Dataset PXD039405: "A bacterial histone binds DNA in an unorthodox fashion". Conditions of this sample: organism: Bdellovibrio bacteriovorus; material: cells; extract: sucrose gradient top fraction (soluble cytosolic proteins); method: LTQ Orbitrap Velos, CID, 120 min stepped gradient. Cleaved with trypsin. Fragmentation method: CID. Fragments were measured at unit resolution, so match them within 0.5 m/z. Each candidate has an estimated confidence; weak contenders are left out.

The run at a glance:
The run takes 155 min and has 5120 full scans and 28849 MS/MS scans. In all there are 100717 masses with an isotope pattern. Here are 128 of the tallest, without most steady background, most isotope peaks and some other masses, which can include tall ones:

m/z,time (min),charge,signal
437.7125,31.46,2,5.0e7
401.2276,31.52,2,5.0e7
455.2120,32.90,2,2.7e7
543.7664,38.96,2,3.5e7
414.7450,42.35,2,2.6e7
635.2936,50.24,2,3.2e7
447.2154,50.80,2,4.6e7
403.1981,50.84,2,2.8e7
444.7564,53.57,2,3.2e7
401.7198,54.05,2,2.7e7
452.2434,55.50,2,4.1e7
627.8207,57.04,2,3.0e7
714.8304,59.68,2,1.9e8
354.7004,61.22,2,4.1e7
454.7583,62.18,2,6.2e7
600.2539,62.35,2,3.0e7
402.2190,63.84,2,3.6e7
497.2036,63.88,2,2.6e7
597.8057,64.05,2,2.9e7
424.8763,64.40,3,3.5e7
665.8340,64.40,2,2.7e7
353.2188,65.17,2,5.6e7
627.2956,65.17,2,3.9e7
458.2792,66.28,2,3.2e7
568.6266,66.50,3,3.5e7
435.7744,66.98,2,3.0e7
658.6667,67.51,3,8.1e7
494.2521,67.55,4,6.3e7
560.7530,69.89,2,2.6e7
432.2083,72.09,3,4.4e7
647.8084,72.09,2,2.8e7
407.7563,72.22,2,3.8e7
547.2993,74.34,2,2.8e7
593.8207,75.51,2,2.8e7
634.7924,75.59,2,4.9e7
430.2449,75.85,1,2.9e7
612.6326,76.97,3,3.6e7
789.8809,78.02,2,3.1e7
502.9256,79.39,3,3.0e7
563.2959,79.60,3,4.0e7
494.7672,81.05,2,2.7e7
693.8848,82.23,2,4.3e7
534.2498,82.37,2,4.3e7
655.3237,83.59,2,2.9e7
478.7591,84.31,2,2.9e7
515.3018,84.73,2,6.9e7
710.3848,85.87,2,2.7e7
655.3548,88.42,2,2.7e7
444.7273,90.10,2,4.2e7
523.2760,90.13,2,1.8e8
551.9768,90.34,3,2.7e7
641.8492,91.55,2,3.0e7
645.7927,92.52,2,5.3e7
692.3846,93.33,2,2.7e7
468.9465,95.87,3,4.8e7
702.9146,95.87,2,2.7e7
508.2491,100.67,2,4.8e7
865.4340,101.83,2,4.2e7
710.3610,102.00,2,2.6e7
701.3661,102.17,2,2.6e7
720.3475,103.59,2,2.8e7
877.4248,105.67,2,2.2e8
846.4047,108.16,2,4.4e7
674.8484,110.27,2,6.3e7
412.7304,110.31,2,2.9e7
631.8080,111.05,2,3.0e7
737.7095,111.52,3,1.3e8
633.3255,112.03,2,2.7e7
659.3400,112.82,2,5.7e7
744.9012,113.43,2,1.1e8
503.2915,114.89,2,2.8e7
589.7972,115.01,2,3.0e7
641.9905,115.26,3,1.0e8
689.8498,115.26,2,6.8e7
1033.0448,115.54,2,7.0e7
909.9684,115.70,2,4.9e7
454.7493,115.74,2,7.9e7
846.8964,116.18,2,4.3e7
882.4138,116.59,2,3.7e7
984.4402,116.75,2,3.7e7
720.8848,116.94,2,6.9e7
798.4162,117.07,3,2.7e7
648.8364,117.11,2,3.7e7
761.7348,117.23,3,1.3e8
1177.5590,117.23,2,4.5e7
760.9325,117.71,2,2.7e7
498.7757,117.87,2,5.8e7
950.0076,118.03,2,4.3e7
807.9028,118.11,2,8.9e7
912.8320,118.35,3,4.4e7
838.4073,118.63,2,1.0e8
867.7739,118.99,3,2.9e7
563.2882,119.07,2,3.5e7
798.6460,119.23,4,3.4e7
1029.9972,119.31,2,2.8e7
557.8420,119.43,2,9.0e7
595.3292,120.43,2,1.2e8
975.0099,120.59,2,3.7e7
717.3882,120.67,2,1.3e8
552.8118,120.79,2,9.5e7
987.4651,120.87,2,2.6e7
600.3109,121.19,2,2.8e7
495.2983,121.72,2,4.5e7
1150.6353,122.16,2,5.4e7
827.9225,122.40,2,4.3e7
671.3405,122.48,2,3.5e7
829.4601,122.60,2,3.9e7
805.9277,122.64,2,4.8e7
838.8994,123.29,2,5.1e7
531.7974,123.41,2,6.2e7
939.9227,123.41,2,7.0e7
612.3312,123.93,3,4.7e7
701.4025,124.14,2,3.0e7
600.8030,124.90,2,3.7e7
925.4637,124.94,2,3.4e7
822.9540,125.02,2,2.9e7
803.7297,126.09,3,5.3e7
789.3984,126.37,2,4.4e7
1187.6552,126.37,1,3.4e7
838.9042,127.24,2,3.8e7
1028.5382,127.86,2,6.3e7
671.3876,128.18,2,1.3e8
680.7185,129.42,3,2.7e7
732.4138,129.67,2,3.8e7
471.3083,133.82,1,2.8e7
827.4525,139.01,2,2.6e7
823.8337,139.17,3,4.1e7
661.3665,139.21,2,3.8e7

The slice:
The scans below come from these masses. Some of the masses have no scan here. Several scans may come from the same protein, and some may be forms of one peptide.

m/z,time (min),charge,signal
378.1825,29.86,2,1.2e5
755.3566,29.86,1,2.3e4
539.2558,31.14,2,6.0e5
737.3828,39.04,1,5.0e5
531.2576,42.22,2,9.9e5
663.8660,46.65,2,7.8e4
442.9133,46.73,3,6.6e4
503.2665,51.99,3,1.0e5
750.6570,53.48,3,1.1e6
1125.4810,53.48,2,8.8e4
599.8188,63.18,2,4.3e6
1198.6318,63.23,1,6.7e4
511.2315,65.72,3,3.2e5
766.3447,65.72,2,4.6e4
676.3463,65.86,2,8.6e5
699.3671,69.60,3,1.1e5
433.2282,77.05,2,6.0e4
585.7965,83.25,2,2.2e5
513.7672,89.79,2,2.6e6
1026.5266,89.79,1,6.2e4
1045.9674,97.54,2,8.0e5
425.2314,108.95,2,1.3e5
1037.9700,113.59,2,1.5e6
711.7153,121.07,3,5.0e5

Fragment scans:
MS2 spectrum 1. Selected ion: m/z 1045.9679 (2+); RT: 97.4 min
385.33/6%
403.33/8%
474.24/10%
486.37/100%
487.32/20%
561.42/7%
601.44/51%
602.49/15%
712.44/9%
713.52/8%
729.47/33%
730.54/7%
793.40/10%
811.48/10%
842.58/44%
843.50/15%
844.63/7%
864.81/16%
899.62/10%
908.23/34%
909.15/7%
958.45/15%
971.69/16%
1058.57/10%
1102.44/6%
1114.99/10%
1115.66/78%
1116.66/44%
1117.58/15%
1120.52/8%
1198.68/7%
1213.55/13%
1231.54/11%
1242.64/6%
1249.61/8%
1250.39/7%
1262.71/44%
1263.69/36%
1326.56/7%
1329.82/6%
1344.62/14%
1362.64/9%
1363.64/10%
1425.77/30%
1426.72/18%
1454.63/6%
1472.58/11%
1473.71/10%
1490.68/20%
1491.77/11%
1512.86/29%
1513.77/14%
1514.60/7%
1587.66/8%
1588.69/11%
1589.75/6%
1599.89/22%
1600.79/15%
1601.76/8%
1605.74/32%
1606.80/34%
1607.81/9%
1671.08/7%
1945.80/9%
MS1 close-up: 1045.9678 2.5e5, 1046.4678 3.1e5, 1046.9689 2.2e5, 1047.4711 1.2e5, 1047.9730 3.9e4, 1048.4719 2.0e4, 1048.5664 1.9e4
Interpreted peaks: y4 486.37 | y5 +D 601.44 | y6 +Q 729.47 | y7 +L 842.58 | y8 +E 971.69 | y9 +S 1058.57 | y10 +G 1115.66 | y11 +M[Oxidation] 1262.71 | y12 +Y 1425.77 | y13 +S 1512.86 | y14 +S 1599.89 | y16++ +GA 864.81 | y17++ +S 908.23 | b11 1120.52 | b12 +E 1249.61 | b13 +L 1362.64 | b14 +Q 1490.68 | b15 +D 1605.74 | y6-NH3 712.44 | b4-H2O 403.33 | b5-H2O 474.24 | b6-H2O 561.42 | b8-H2O 811.48 | b9-H2O 958.45 | b11-H2O 1102.44 | b12-H2O 1231.54 | b13-H2O 1344.62 | b15-H2O 1587.66 | b15-NH3 1588.69 | y4 isotope 487.32 | y5 isotope 602.49 | y6 isotope 730.54 | y7 isotope 843.50 | y10 isotope 1116.66 | y11 isotope 1263.69 | y12 isotope 1426.72 | b14 isotope 1491.77 | y13 isotope 1513.77 | b15-NH3 isotope 1589.75 | y14 isotope 1600.79 | b15 isotope 1606.80
Best hit: EFSGASSYM[Oxidation]GSELQDPEIK
How sure: 99%
Also possible: none close
From: Uncharacterized protein (Bd2685, Q6MJT3)

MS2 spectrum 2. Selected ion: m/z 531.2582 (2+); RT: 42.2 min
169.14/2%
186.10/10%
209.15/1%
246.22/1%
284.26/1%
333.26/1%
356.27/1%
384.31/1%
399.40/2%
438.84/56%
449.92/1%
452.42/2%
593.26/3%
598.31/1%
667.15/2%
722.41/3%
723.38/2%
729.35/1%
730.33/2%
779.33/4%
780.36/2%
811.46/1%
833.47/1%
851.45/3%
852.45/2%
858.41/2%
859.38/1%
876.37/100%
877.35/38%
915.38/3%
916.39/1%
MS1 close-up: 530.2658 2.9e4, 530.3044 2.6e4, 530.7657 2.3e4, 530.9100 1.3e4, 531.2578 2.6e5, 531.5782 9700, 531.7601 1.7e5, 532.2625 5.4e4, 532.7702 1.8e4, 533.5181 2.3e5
Interpreted peaks: y4 593.26 | y5 +E 722.41 | y6 +G 779.33 | y7 +P 876.37 | y7++ 438.84 | b2 +GK 186.10 | b6 598.31 | b7 +M 729.35 | b8 +W 915.38 | y7-H2O 858.41 | y6 isotope 780.36 | y7 isotope 877.35 | b8 isotope 916.39
Best hit: GKPGEEMWK
How sure: 99%
Also possible: none close
From: Uncharacterized protein (Bd2685, Q6MJT3)

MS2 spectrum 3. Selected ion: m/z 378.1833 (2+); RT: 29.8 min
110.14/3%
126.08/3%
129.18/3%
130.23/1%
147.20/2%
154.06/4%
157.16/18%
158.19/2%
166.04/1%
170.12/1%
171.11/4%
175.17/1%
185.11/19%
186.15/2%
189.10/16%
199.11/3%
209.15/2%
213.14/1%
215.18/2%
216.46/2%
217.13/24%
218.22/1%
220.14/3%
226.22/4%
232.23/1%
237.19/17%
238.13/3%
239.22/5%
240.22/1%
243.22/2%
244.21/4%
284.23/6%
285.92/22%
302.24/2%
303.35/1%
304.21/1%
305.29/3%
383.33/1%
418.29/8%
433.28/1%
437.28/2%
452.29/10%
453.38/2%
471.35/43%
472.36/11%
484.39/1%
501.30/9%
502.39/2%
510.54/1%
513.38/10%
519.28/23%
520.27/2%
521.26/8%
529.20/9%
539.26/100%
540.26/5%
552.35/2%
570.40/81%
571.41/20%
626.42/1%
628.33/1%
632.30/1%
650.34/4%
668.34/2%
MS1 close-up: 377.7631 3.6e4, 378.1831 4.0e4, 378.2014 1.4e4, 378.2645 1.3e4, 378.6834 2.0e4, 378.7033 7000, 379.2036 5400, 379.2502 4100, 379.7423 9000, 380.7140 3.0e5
Interpreted peaks: y3 +SAK 305.29 | y4 +F 452.29 | y5 +S 539.26 | y6 +E 668.34 | b2 +SE 217.13 | y1-H2O 129.18 | y6-H2O 650.34 | b2-H2O 199.11 | a2 189.10 | y4 isotope 453.38 | y5 isotope 540.26
Best hit: SESFSAK
How sure: 99%
Also possible: none close
From: Uncharacterized protein (Bd2573, Q6MK40)

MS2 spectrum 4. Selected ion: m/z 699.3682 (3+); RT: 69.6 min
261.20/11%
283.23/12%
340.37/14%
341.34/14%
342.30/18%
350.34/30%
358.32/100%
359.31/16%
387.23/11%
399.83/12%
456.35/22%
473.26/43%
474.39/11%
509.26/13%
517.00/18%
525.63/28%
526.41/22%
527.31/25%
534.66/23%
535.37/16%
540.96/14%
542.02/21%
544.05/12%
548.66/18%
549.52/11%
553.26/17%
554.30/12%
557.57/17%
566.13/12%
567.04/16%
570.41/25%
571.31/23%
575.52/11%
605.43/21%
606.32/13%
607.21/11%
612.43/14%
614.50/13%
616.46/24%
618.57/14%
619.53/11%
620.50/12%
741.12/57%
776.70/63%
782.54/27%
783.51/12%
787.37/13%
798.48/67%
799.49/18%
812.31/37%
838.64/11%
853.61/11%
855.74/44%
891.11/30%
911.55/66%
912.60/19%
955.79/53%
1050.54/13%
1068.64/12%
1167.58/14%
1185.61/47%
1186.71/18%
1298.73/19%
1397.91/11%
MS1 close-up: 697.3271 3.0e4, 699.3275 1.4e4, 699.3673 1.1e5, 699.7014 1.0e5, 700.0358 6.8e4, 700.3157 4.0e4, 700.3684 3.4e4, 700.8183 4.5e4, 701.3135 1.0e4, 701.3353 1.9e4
Interpreted peaks: y2 +NK 261.20 | y3 +P 358.32 | y4 +D 473.26 | y6++ +PE 350.34 | y7 +V 798.48 | y7++ 399.83 | y8 +I 911.55 | y13++ 741.12 | y14++ +A 776.70 | y15+++ +A 542.02 | y16++ +S 855.74 | y17++ +A 891.11 | y18++ +E 955.79 | b4 387.23 | b7 +SAA 616.46 | b11++ 544.05 | b12 +V 1185.61 | b13 +I 1298.73 | b14 +V 1397.91 | b6-H2O 527.31 | b11-H2O 1068.64 | y15++ or b16++ 812.31 | y3 isotope 359.31 | y4 isotope 474.39 | y7 isotope 799.49 | y8 isotope 912.60 | b12 isotope 1186.71
Best hit: SVEASAAPK[Carbamidomethyl]STVIVPEDPNK
How sure: 70%
Also possible: none close
From: Uncharacterized protein (Bd2573, Q6MK40), if the peptide is right

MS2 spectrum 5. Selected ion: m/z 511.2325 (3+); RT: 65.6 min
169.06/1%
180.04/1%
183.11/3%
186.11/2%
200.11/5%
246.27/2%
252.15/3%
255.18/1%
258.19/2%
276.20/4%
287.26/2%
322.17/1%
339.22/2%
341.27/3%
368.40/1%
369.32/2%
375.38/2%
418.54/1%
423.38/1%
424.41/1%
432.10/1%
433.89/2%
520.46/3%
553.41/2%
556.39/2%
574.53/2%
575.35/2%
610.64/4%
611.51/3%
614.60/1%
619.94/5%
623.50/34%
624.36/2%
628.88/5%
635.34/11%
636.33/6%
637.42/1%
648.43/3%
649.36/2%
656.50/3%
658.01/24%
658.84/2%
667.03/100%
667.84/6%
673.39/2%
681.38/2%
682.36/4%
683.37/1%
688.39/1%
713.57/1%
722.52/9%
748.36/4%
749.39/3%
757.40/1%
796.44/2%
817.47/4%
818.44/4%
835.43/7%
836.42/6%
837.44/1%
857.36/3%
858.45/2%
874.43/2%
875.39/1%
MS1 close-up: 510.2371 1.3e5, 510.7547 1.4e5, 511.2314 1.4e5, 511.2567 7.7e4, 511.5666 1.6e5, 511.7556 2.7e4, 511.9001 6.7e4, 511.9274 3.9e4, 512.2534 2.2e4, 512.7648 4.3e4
Interpreted peaks: y2 +EK 276.20 | y5 +AWD 648.43 | y10++ 623.50 | y11++ +S 667.03 | b2 +AQ 200.11 | b7++ 369.32 | b11++ 628.88 | y2-H2O 258.19 | y11-H2O++ 658.01 | b2-NH3 183.11
Best hit: AQSPSEHFAWDEK
How sure: 95%
Also possible: none close
From: Vitamin B12-dependent ribonucleotide reductase (nrdJ, Q6MNP6)

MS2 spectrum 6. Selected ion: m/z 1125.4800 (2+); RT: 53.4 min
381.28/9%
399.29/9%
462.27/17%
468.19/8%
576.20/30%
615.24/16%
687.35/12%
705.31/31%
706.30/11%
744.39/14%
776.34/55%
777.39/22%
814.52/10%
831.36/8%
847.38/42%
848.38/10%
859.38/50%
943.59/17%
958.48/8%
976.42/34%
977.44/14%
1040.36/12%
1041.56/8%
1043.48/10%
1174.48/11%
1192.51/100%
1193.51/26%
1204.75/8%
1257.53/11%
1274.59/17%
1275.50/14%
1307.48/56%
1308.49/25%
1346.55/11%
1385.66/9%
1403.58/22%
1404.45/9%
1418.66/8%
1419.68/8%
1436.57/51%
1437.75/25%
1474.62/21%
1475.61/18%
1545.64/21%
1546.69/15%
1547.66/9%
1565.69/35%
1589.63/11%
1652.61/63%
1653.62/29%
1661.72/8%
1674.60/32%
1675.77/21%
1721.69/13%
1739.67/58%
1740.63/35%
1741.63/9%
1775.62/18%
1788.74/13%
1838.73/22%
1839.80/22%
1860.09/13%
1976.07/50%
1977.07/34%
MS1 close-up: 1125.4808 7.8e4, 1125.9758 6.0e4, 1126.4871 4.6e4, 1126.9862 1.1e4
Interpreted peaks: y4 462.27 | y5 +N 576.20 | y6 +E 705.31 | y7 +A 776.34 | y8 +A 847.38 | y9 +E 976.42 | y11 +SE 1192.51 | y12 +D 1307.48 | y13 +E 1436.57 | y14 +E 1565.69 | y15 +S 1652.61 | y16 +S 1739.67 | y17 +V 1838.73 | b8 814.52 | b9 +E 943.59 | b12 +DSE 1274.59 | b13 +E 1403.58 | b14 +A 1474.62 | b15 +A 1545.64 | b16 +E 1674.60 | b17 +N 1788.74 | y6-H2O 687.35 | y9-H2O 958.48 | y11-H2O 1174.48 | y13-H2O 1418.66 | y16-H2O 1721.69 | b10-H2O 1040.36 | b12-NH3 1257.53 | b13-H2O 1385.66 | y6 isotope 706.30 | y7 isotope 777.39 | y8 isotope 848.38 | y9 isotope 977.44 | y11 isotope 1193.51 | b12 isotope 1275.50 | y12 isotope 1308.49 | b13 isotope 1404.45 | y13 isotope 1437.75 | b14 isotope 1475.61 | b15 isotope 1546.69 | y15 isotope 1653.62 | b16 isotope 1675.77 | y16 isotope 1740.63 | y17 isotope 1839.80
Best hit: AKPDVSSEEDSEEAAENADEK
How sure: 99%
Also possible: none close
From: Uncharacterized protein (Bd2685, Q6MJT3)

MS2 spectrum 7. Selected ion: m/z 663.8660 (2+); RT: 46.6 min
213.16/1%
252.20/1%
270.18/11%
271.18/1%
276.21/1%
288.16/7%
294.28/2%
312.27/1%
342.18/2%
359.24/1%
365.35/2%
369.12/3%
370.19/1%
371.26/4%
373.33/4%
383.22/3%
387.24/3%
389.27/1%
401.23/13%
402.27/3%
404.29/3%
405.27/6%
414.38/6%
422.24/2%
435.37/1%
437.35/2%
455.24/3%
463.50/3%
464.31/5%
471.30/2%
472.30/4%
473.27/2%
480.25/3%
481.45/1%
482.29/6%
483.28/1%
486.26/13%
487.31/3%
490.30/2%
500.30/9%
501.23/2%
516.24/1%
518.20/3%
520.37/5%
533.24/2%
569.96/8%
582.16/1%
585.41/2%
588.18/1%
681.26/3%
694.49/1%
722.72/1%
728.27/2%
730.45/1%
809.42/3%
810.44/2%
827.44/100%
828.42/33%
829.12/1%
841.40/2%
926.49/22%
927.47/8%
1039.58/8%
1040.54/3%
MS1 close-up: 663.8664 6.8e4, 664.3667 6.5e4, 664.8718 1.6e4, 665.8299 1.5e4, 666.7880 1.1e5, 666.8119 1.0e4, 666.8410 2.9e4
Interpreted peaks: y3 +NKK 389.27 | y4 +P 486.26 | y7 +PED 827.44 | y7++ 414.38 | y8 +V 926.49 | y9 +I 1039.58 | y9++ 520.37 | y10++ +V 569.96 | b3 +STV 288.16 | b4 +I 401.23 | b5 +V 500.30 | y3-H2O 371.26 | y7-H2O 809.42 | b3-H2O 270.18 | b4-H2O 383.22 | b5-H2O 482.29 | a4 373.33 | a5 472.30 | b4 isotope 402.27 | b5-H2O isotope 483.28 | y4 isotope 487.31 | b5 isotope 501.23 | y7 isotope 828.42 | y8 isotope 927.47 | y9 isotope 1040.54
Best hit: STVIVPEDPNKK
How sure: 99%
Also possible: none close
From: Uncharacterized protein (Bd2573, Q6MK40)

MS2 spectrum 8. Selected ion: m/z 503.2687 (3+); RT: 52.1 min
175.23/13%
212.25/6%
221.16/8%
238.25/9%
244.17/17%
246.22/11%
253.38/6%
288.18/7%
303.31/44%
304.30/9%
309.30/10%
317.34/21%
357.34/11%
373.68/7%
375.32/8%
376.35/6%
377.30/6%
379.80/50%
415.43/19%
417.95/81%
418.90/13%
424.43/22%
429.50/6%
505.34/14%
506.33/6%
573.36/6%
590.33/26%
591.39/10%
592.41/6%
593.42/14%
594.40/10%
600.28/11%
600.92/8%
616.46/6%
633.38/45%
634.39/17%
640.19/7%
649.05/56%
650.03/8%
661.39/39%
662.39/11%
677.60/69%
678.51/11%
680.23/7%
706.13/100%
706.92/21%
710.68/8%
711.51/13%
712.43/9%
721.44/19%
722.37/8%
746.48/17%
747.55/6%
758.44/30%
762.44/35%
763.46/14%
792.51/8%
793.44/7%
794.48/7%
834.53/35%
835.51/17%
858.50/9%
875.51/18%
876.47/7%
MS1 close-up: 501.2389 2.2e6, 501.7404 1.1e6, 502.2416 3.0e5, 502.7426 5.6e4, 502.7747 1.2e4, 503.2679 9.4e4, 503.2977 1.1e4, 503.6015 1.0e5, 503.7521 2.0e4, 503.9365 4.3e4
Interpreted peaks: y1 +R 175.23 | y2 +K 303.31 | y4++ +GD 238.25 | y5 +D 590.33 | y6 +A 661.39 | y7 +T 762.44 | y8 +I 875.51 | y11++ +PVQ 600.28 | y12++ +P 649.05 | y13++ +G 677.60 | y14++ +G 706.13 | b3 +PGG 212.25 | b4 +P 309.30 | b6 +PV 505.34 | b7 +Q 633.38 | b7++ 317.34 | b8 +I 746.48 | b9++ +T 424.43 | y5-NH3 573.36 | y8-NH3 858.50 | b7-NH3 616.46 | b9-H2O++ 415.43 | b6 isotope 506.33 | y5 isotope 591.39 | b7 isotope 634.39 | y6 isotope 662.39 | b8 isotope 747.55 | y7 isotope 763.46 | y8 isotope 876.47
Best hit: PGGPPVQITADGDKR
How sure: 99%
Also possible: none close
From: Uncharacterized protein (Bd2573, Q6MK40)

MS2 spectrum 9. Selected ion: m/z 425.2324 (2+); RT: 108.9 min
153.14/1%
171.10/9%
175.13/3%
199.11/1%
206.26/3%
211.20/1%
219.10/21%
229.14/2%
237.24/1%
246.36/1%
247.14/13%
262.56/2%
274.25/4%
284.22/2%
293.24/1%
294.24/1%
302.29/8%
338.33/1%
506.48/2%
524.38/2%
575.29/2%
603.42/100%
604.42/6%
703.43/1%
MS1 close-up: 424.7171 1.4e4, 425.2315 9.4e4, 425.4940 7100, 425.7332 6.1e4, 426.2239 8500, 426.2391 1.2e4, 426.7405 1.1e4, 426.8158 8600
Interpreted peaks: y4 506.48 | y5 +P 603.42 | y5++ 302.29 | b2 +DM 247.14 | b5 +PFL 604.42 | b6 +V 703.43 | a2 219.10
Best hit: DMPFLVK
How sure: 99%
Also possible: none close
From: Uncharacterized protein (Bd2496, Q6MKB0)

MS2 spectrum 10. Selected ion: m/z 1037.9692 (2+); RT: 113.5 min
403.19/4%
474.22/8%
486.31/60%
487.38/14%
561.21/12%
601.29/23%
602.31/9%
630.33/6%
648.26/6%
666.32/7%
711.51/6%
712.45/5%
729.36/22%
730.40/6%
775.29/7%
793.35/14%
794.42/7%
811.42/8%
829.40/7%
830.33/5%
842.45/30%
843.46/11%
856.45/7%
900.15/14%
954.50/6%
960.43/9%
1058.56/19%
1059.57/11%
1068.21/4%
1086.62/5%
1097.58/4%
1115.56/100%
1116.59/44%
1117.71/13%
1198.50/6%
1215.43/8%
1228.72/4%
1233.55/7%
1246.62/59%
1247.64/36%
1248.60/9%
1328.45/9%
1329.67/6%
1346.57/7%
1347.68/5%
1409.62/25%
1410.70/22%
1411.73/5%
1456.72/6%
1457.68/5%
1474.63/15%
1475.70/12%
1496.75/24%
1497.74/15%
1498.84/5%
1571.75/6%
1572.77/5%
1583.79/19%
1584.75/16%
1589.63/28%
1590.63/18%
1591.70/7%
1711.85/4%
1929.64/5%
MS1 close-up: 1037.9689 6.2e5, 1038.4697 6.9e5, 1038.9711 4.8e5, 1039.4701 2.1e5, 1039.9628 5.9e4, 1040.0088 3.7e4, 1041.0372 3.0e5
Compared with scan 1, the neutral mass is about 16.00 Da lighter. Recurring here: that scan's y4, y5, y6, y7, y9 and y10. Moved by the same mass: scan 1's b12 to 1233.55, b13 to 1346.57, b14 to 1474.63, b15 to 1589.63, y11 to 1246.62.
Interpreted peaks: y4 486.31 | y5 +D 601.29 | y6 +Q 729.36 | y7 +L 842.45 | y9 +SE 1058.56 | y10 +G 1115.56 | y11 +M 1246.62 | y12 +Y 1409.62 | y13 +S 1496.75 | y14 +S 1583.79 | y16 +GA 1711.85 | y16++ 856.45 | y17++ +S 900.15 | b7 666.32 | b8 +Y 829.40 | b9 +M 960.43 | b12 +GSE 1233.55 | b13 +L 1346.57 | b14 +Q 1474.63 | b15 +D 1589.63 | y6-H2O 711.51 | y8-NH3 954.50 | y10-H2O 1097.58 | y11-H2O 1228.72 | b4-H2O 403.19 | b5-H2O 474.22 | b6-H2O 561.21 | b7-H2O 648.26 | b8-H2O 811.42 | b12-H2O 1215.43 | b13-H2O 1328.45 | b14-H2O 1456.72 | b15-H2O 1571.75 | y4 isotope 487.38 | y5 isotope 602.31 | y6 isotope 730.40 | y7 isotope 843.46 | y9 isotope 1059.57 | y10 isotope 1116.59 | y11 isotope 1247.64 | b13 isotope 1347.68 | y12 isotope 1410.70 | b14 isotope 1475.70 | y13 isotope 1497.74 | y14 isotope 1584.75 | b15 isotope 1590.63
Best hit: EFSGASSYMGSELQDPEIK
How sure: 99%
Also possible: none close
From: Uncharacterized protein (Bd2685, Q6MJT3)

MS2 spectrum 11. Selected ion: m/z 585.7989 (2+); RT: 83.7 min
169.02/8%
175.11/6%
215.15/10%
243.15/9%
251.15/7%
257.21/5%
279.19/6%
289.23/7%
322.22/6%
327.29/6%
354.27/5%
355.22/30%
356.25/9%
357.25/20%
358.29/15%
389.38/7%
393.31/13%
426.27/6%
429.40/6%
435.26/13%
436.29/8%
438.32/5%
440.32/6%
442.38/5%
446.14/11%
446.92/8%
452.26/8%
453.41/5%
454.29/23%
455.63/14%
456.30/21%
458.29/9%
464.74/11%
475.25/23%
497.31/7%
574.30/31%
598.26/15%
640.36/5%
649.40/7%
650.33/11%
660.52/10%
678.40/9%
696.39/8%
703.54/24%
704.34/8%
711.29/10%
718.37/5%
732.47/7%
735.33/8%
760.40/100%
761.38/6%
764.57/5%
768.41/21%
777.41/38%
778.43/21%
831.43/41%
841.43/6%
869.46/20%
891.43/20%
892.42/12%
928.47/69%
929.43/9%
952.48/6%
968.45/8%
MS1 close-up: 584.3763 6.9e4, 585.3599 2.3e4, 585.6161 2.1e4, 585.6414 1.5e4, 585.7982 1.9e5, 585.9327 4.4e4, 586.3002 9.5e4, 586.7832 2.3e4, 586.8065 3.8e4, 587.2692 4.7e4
Interpreted peaks: y1 +R 175.11 | y2 +N 289.23 | y3 +W 475.25 | y4 +V 574.30 | y6 +GE 760.40 | y7 +A 831.43 | y8 +P 928.47 | y8++ 464.74 | b2 +EI 243.15 | b7 696.39 | y3-NH3 458.29 | b3-H2O 322.22 | b4-H2O 393.31 | b7-H2O 678.40 | a2 215.15 | a5 440.32 | a9 968.45 | y6 isotope 761.38 | y8 isotope 929.43
Best hit: EIPAGEVWNR
How sure: 99%
Also possible: none close
From: Vitamin B12-dependent ribonucleotide reductase (nrdJ, Q6MNP6)

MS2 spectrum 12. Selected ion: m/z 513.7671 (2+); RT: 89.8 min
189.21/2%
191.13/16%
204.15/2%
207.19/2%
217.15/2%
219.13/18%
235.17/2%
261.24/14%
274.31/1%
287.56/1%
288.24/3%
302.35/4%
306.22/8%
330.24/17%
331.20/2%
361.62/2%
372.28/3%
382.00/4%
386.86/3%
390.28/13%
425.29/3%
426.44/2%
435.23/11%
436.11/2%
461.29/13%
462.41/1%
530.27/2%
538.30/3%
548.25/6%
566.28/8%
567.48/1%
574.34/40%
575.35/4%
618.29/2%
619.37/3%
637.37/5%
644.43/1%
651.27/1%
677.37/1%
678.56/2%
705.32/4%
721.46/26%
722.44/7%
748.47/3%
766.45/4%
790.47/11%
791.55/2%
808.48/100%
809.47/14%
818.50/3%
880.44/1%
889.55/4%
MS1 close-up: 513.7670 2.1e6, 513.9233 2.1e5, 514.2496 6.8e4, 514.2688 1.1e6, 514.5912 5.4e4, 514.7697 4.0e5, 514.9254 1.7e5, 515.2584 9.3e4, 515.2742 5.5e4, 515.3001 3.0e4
Interpreted peaks: y2 +GK 204.15 | y3 +G 261.24 | y4 +E 390.28 | y5 +A 461.29 | y6 +I 574.34 | y7 +F 721.46 | y8 +S 808.48 | b2 +AF 219.13 | b3 +S 306.22 | b5 +FI 566.28 | b6 +A 637.37 | b7 +E 766.45 | b9 +GG 880.44 | y4-H2O 372.28 | y8-H2O 790.47 | b3-H2O 288.24 | b4-H2O 435.23 | b5-H2O 548.25 | b6-H2O 619.37 | b7-H2O 748.47 | a2 191.13 | a4 425.29 | a5 538.30 | b4-H2O isotope 436.11 | y5 isotope 462.41 | b5 isotope 567.48 | y6 isotope 575.35 | y7 isotope 722.44 | y8 isotope 809.47
Best hit: AFSFIAEGGK
How sure: 99%
Also possible: none close
From: Uncharacterized protein (Bd2685, Q6MJT3)

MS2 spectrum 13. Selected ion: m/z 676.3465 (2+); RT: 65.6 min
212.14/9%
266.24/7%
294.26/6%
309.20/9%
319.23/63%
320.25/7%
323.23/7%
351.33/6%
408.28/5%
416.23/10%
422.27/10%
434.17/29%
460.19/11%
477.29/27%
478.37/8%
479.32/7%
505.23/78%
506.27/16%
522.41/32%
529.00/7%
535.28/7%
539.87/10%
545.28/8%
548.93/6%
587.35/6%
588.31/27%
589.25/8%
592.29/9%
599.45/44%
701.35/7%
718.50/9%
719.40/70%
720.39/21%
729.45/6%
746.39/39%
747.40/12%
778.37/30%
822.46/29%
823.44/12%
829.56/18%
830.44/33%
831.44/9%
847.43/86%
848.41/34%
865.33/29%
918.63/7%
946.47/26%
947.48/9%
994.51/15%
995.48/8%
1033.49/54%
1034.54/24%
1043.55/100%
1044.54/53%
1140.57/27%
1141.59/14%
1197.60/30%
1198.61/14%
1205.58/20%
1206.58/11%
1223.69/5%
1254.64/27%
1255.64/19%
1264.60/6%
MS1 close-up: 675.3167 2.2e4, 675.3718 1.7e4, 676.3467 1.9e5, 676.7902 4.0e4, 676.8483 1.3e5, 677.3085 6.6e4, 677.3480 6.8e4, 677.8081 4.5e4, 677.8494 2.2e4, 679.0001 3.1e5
Relative to scan 8, the neutral mass is about 156.11 Da lighter. The peaks in common include scan 8's b3, b4 and b8. Moved by the same mass, divided by the ion's charge: that scan's y5 to 434.17 (y4 here), y8 to 719.40 (y7 here), y11++ to 522.41 (y10++ here), y13++ to 599.45 (y12++ here).
Interpreted peaks: y3 +GDK 319.23 | y4 +D 434.17 | y7 +ITA 719.40 | y8 +Q 847.43 | y9 +V 946.47 | y10 +P 1043.55 | y10++ 522.41 | y11 +P 1140.57 | y12 +G 1197.60 | y12++ 599.45 | y13 +G 1254.64 | b3 +PGG 212.14 | b4 +P 309.20 | b8 746.39 | b10 +TA 918.63 | b11 +D 1033.49 | b13 +GD 1205.58 | y6-H2O 588.31 | y7-H2O 701.35 | y7-H2O++ 351.33 | b8-NH3 729.45 | a6 477.29 | y5 or b6 505.23 | y7 isotope 720.39 | b8 isotope 747.40 | y8 isotope 848.41 | y9 isotope 947.48 | b11 isotope 1034.54 | y10 isotope 1044.54 | y11 isotope 1141.59 | y12 isotope 1198.61 | b13 isotope 1206.58 | y13 isotope 1255.64
Best hit: PGGPPVQITADGDK
How sure: 99%
Also possible: none close
From: Uncharacterized protein (Bd2573, Q6MK40)

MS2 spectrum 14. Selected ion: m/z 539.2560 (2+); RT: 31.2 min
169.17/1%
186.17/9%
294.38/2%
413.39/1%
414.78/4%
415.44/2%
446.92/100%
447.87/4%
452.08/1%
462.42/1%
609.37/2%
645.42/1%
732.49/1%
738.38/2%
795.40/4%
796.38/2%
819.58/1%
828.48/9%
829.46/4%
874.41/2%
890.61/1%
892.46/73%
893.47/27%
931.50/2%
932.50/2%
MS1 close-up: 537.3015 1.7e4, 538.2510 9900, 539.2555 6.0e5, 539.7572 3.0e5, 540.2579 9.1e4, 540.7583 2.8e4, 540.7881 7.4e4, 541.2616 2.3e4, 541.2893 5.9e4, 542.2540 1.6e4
Compared with scan 2, this peptide measures about 16.00 Da heavier. Recurring here: scan 2's b2. Moved by the same mass, divided by the ion's charge: scan 2's b8 to 931.50, y4 to 609.37, y6 to 795.40, y7 to 892.46, y7++ to 446.92.
Interpreted peaks: y4 609.37 | y6 +GE 795.40 | y7 +P 892.46 | y7++ 446.92 | b2 +GK 186.17 | b8 931.50 | y7-H2O 874.41 | b2-NH3 169.17 | y6 isotope 796.38 | y7 isotope 893.47
Best hit: GKPGEEM[Oxidation]WK
How sure: 99%
Also possible: none close
From: Uncharacterized protein (Bd2685, Q6MJT3)

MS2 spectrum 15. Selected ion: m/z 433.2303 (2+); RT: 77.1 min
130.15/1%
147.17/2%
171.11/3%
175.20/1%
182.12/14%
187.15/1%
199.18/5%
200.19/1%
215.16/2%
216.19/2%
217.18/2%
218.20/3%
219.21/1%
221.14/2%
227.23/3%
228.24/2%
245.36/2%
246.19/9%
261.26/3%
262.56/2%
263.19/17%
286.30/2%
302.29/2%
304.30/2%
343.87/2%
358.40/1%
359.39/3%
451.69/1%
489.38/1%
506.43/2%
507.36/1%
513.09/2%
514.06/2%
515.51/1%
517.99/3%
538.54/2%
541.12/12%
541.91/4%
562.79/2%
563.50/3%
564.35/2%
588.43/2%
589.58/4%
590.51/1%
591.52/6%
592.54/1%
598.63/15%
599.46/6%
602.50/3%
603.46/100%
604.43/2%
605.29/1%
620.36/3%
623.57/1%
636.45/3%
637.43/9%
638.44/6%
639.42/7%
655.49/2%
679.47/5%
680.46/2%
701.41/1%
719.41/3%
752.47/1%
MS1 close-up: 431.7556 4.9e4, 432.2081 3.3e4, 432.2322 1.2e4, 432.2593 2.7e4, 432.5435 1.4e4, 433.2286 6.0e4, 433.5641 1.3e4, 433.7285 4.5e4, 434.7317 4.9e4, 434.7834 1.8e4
Against scan 9, the neutral mass is about 16.00 Da heavier. Shared peaks include that scan's y4, y5 and y5++. Moved by the same mass: scan 9's b2 to 263.19, b5 to 620.36, b6 to 719.41.
Interpreted peaks: y1 +K 147.17 | y2 +V 246.19 | y3 +L 359.39 | y4 +F 506.43 | y5 +P 603.46 | y5++ 302.29 | b2 +DM[Oxidation] 263.19 | b5 +PFL 620.36 | b6 +V 719.41 | y5 isotope 604.43
Best hit: DM[Oxidation]PFLVK
How sure: 95%
Also possible: none close
From: Uncharacterized protein (Bd2496, Q6MKB0)

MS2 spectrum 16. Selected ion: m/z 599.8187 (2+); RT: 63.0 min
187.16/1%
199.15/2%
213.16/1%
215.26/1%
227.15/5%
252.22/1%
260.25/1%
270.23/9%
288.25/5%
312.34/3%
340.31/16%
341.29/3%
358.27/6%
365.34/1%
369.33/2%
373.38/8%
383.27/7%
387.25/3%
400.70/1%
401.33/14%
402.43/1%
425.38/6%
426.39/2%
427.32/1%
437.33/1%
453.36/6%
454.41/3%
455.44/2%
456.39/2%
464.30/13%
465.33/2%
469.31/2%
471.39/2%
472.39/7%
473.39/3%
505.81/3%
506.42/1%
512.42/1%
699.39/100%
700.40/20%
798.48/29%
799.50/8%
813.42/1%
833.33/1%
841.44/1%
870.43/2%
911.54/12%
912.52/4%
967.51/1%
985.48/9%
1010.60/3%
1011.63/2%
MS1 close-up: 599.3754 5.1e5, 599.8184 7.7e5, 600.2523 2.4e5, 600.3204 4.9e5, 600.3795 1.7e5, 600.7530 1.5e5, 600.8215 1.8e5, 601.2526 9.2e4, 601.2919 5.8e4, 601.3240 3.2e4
Relative to scan 7, the neutral mass is about 128.09 Da lighter. The peaks in common include that scan's b3 and b4. Moved by the same mass, divided by the ion's charge: scan 7's y4 to 358.27 (y3 here), y7 to 699.39 (y6 here), y8 to 798.48 (y7 here), y9 to 911.54 (y8 here), y10++ to 505.81 (y9++ here).
Interpreted peaks: y3 +PNK 358.27 | y6 +PED 699.39 | y7 +V 798.48 | y8 +I 911.54 | y9 +V 1010.60 | y9++ 505.81 | b3 +STV 288.25 | b4 +I 401.33 | b8 841.44 | y3-H2O 340.31 | b3-H2O 270.23 | b4-H2O 383.27 | a4 373.38 | a5 472.39 | b4 isotope 402.43 | y6 isotope 700.40 | y7 isotope 799.50 | y8 isotope 912.52 | y9 isotope 1011.63
Best hit: STVIVPEDPNK
How sure: 99%
Also possible: none close
From: Uncharacterized protein (Bd2573, Q6MK40)

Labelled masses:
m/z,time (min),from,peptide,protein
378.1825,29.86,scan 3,SESFSAK,Uncharacterized protein (Q6MK40)
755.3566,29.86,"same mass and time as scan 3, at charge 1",SESFSAK,Uncharacterized protein (Q6MK40)
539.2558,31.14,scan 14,GKPGEEM[Oxidation]WK,Uncharacterized protein (Q6MJT3)
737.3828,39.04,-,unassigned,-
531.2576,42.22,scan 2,GKPGEEMWK,Uncharacterized protein (Q6MJT3)
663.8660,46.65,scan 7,STVIVPEDPNKK,Uncharacterized protein (Q6MK40)
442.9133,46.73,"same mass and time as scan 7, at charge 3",STVIVPEDPNKK,Uncharacterized protein (Q6MK40)
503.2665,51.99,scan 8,PGGPPVQITADGDKR,Uncharacterized protein (Q6MK40)
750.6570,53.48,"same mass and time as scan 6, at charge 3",AKPDVSSEEDSEEAAENADEK,Uncharacterized protein (Q6MJT3)
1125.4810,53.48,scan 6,AKPDVSSEEDSEEAAENADEK,Uncharacterized protein (Q6MJT3)
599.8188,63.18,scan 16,STVIVPEDPNK,Uncharacterized protein (Q6MK40)
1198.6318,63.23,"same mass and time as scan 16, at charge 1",STVIVPEDPNK,Uncharacterized protein (Q6MK40)
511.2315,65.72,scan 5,AQSPSEHFAWDEK,nrdJ
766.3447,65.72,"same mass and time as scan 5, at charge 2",AQSPSEHFAWDEK,nrdJ
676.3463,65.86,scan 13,PGGPPVQITADGDK,Uncharacterized protein (Q6MK40)
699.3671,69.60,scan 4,SVEASAAPK[Carbamidomethyl]STVIVPEDPNK (uncertain),"Uncharacterized protein (Q6MK40), if the peptide is right"
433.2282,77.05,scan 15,DM[Oxidation]PFLVK,Uncharacterized protein (Q6MKB0)
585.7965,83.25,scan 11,EIPAGEVWNR,nrdJ
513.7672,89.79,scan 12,AFSFIAEGGK,Uncharacterized protein (Q6MJT3)
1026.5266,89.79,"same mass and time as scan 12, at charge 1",AFSFIAEGGK,Uncharacterized protein (Q6MJT3)
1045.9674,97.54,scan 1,EFSGASSYM[Oxidation]GSELQDPEIK,Uncharacterized protein (Q6MJT3)
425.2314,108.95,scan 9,DMPFLVK,Uncharacterized protein (Q6MKB0)
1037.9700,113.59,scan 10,EFSGASSYMGSELQDPEIK,Uncharacterized protein (Q6MJT3)
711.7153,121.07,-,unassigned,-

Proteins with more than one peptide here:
- Scans 1, 2, 6, 10, 12 and 14: 4 peptides of Uncharacterized protein (Bd2685, Q6MJT3). These scans cover residues 36-45, 65-92 and 119-139 of its 152 residues.
- Scans 3, 7, 8, 13 and 16: 5 peptides of Uncharacterized protein (Bd2573, Q6MK40). These scans cover residues 39-45, 91-105 and 117-128 of its 136 residues. Scan 4 may belong here too.
- Scans 5 and 11: 2 peptides of Vitamin B12-dependent ribonucleotide reductase (nrdJ, Q6MNP6). These scans cover residues 141-153 and 332-341 of its 764 residues.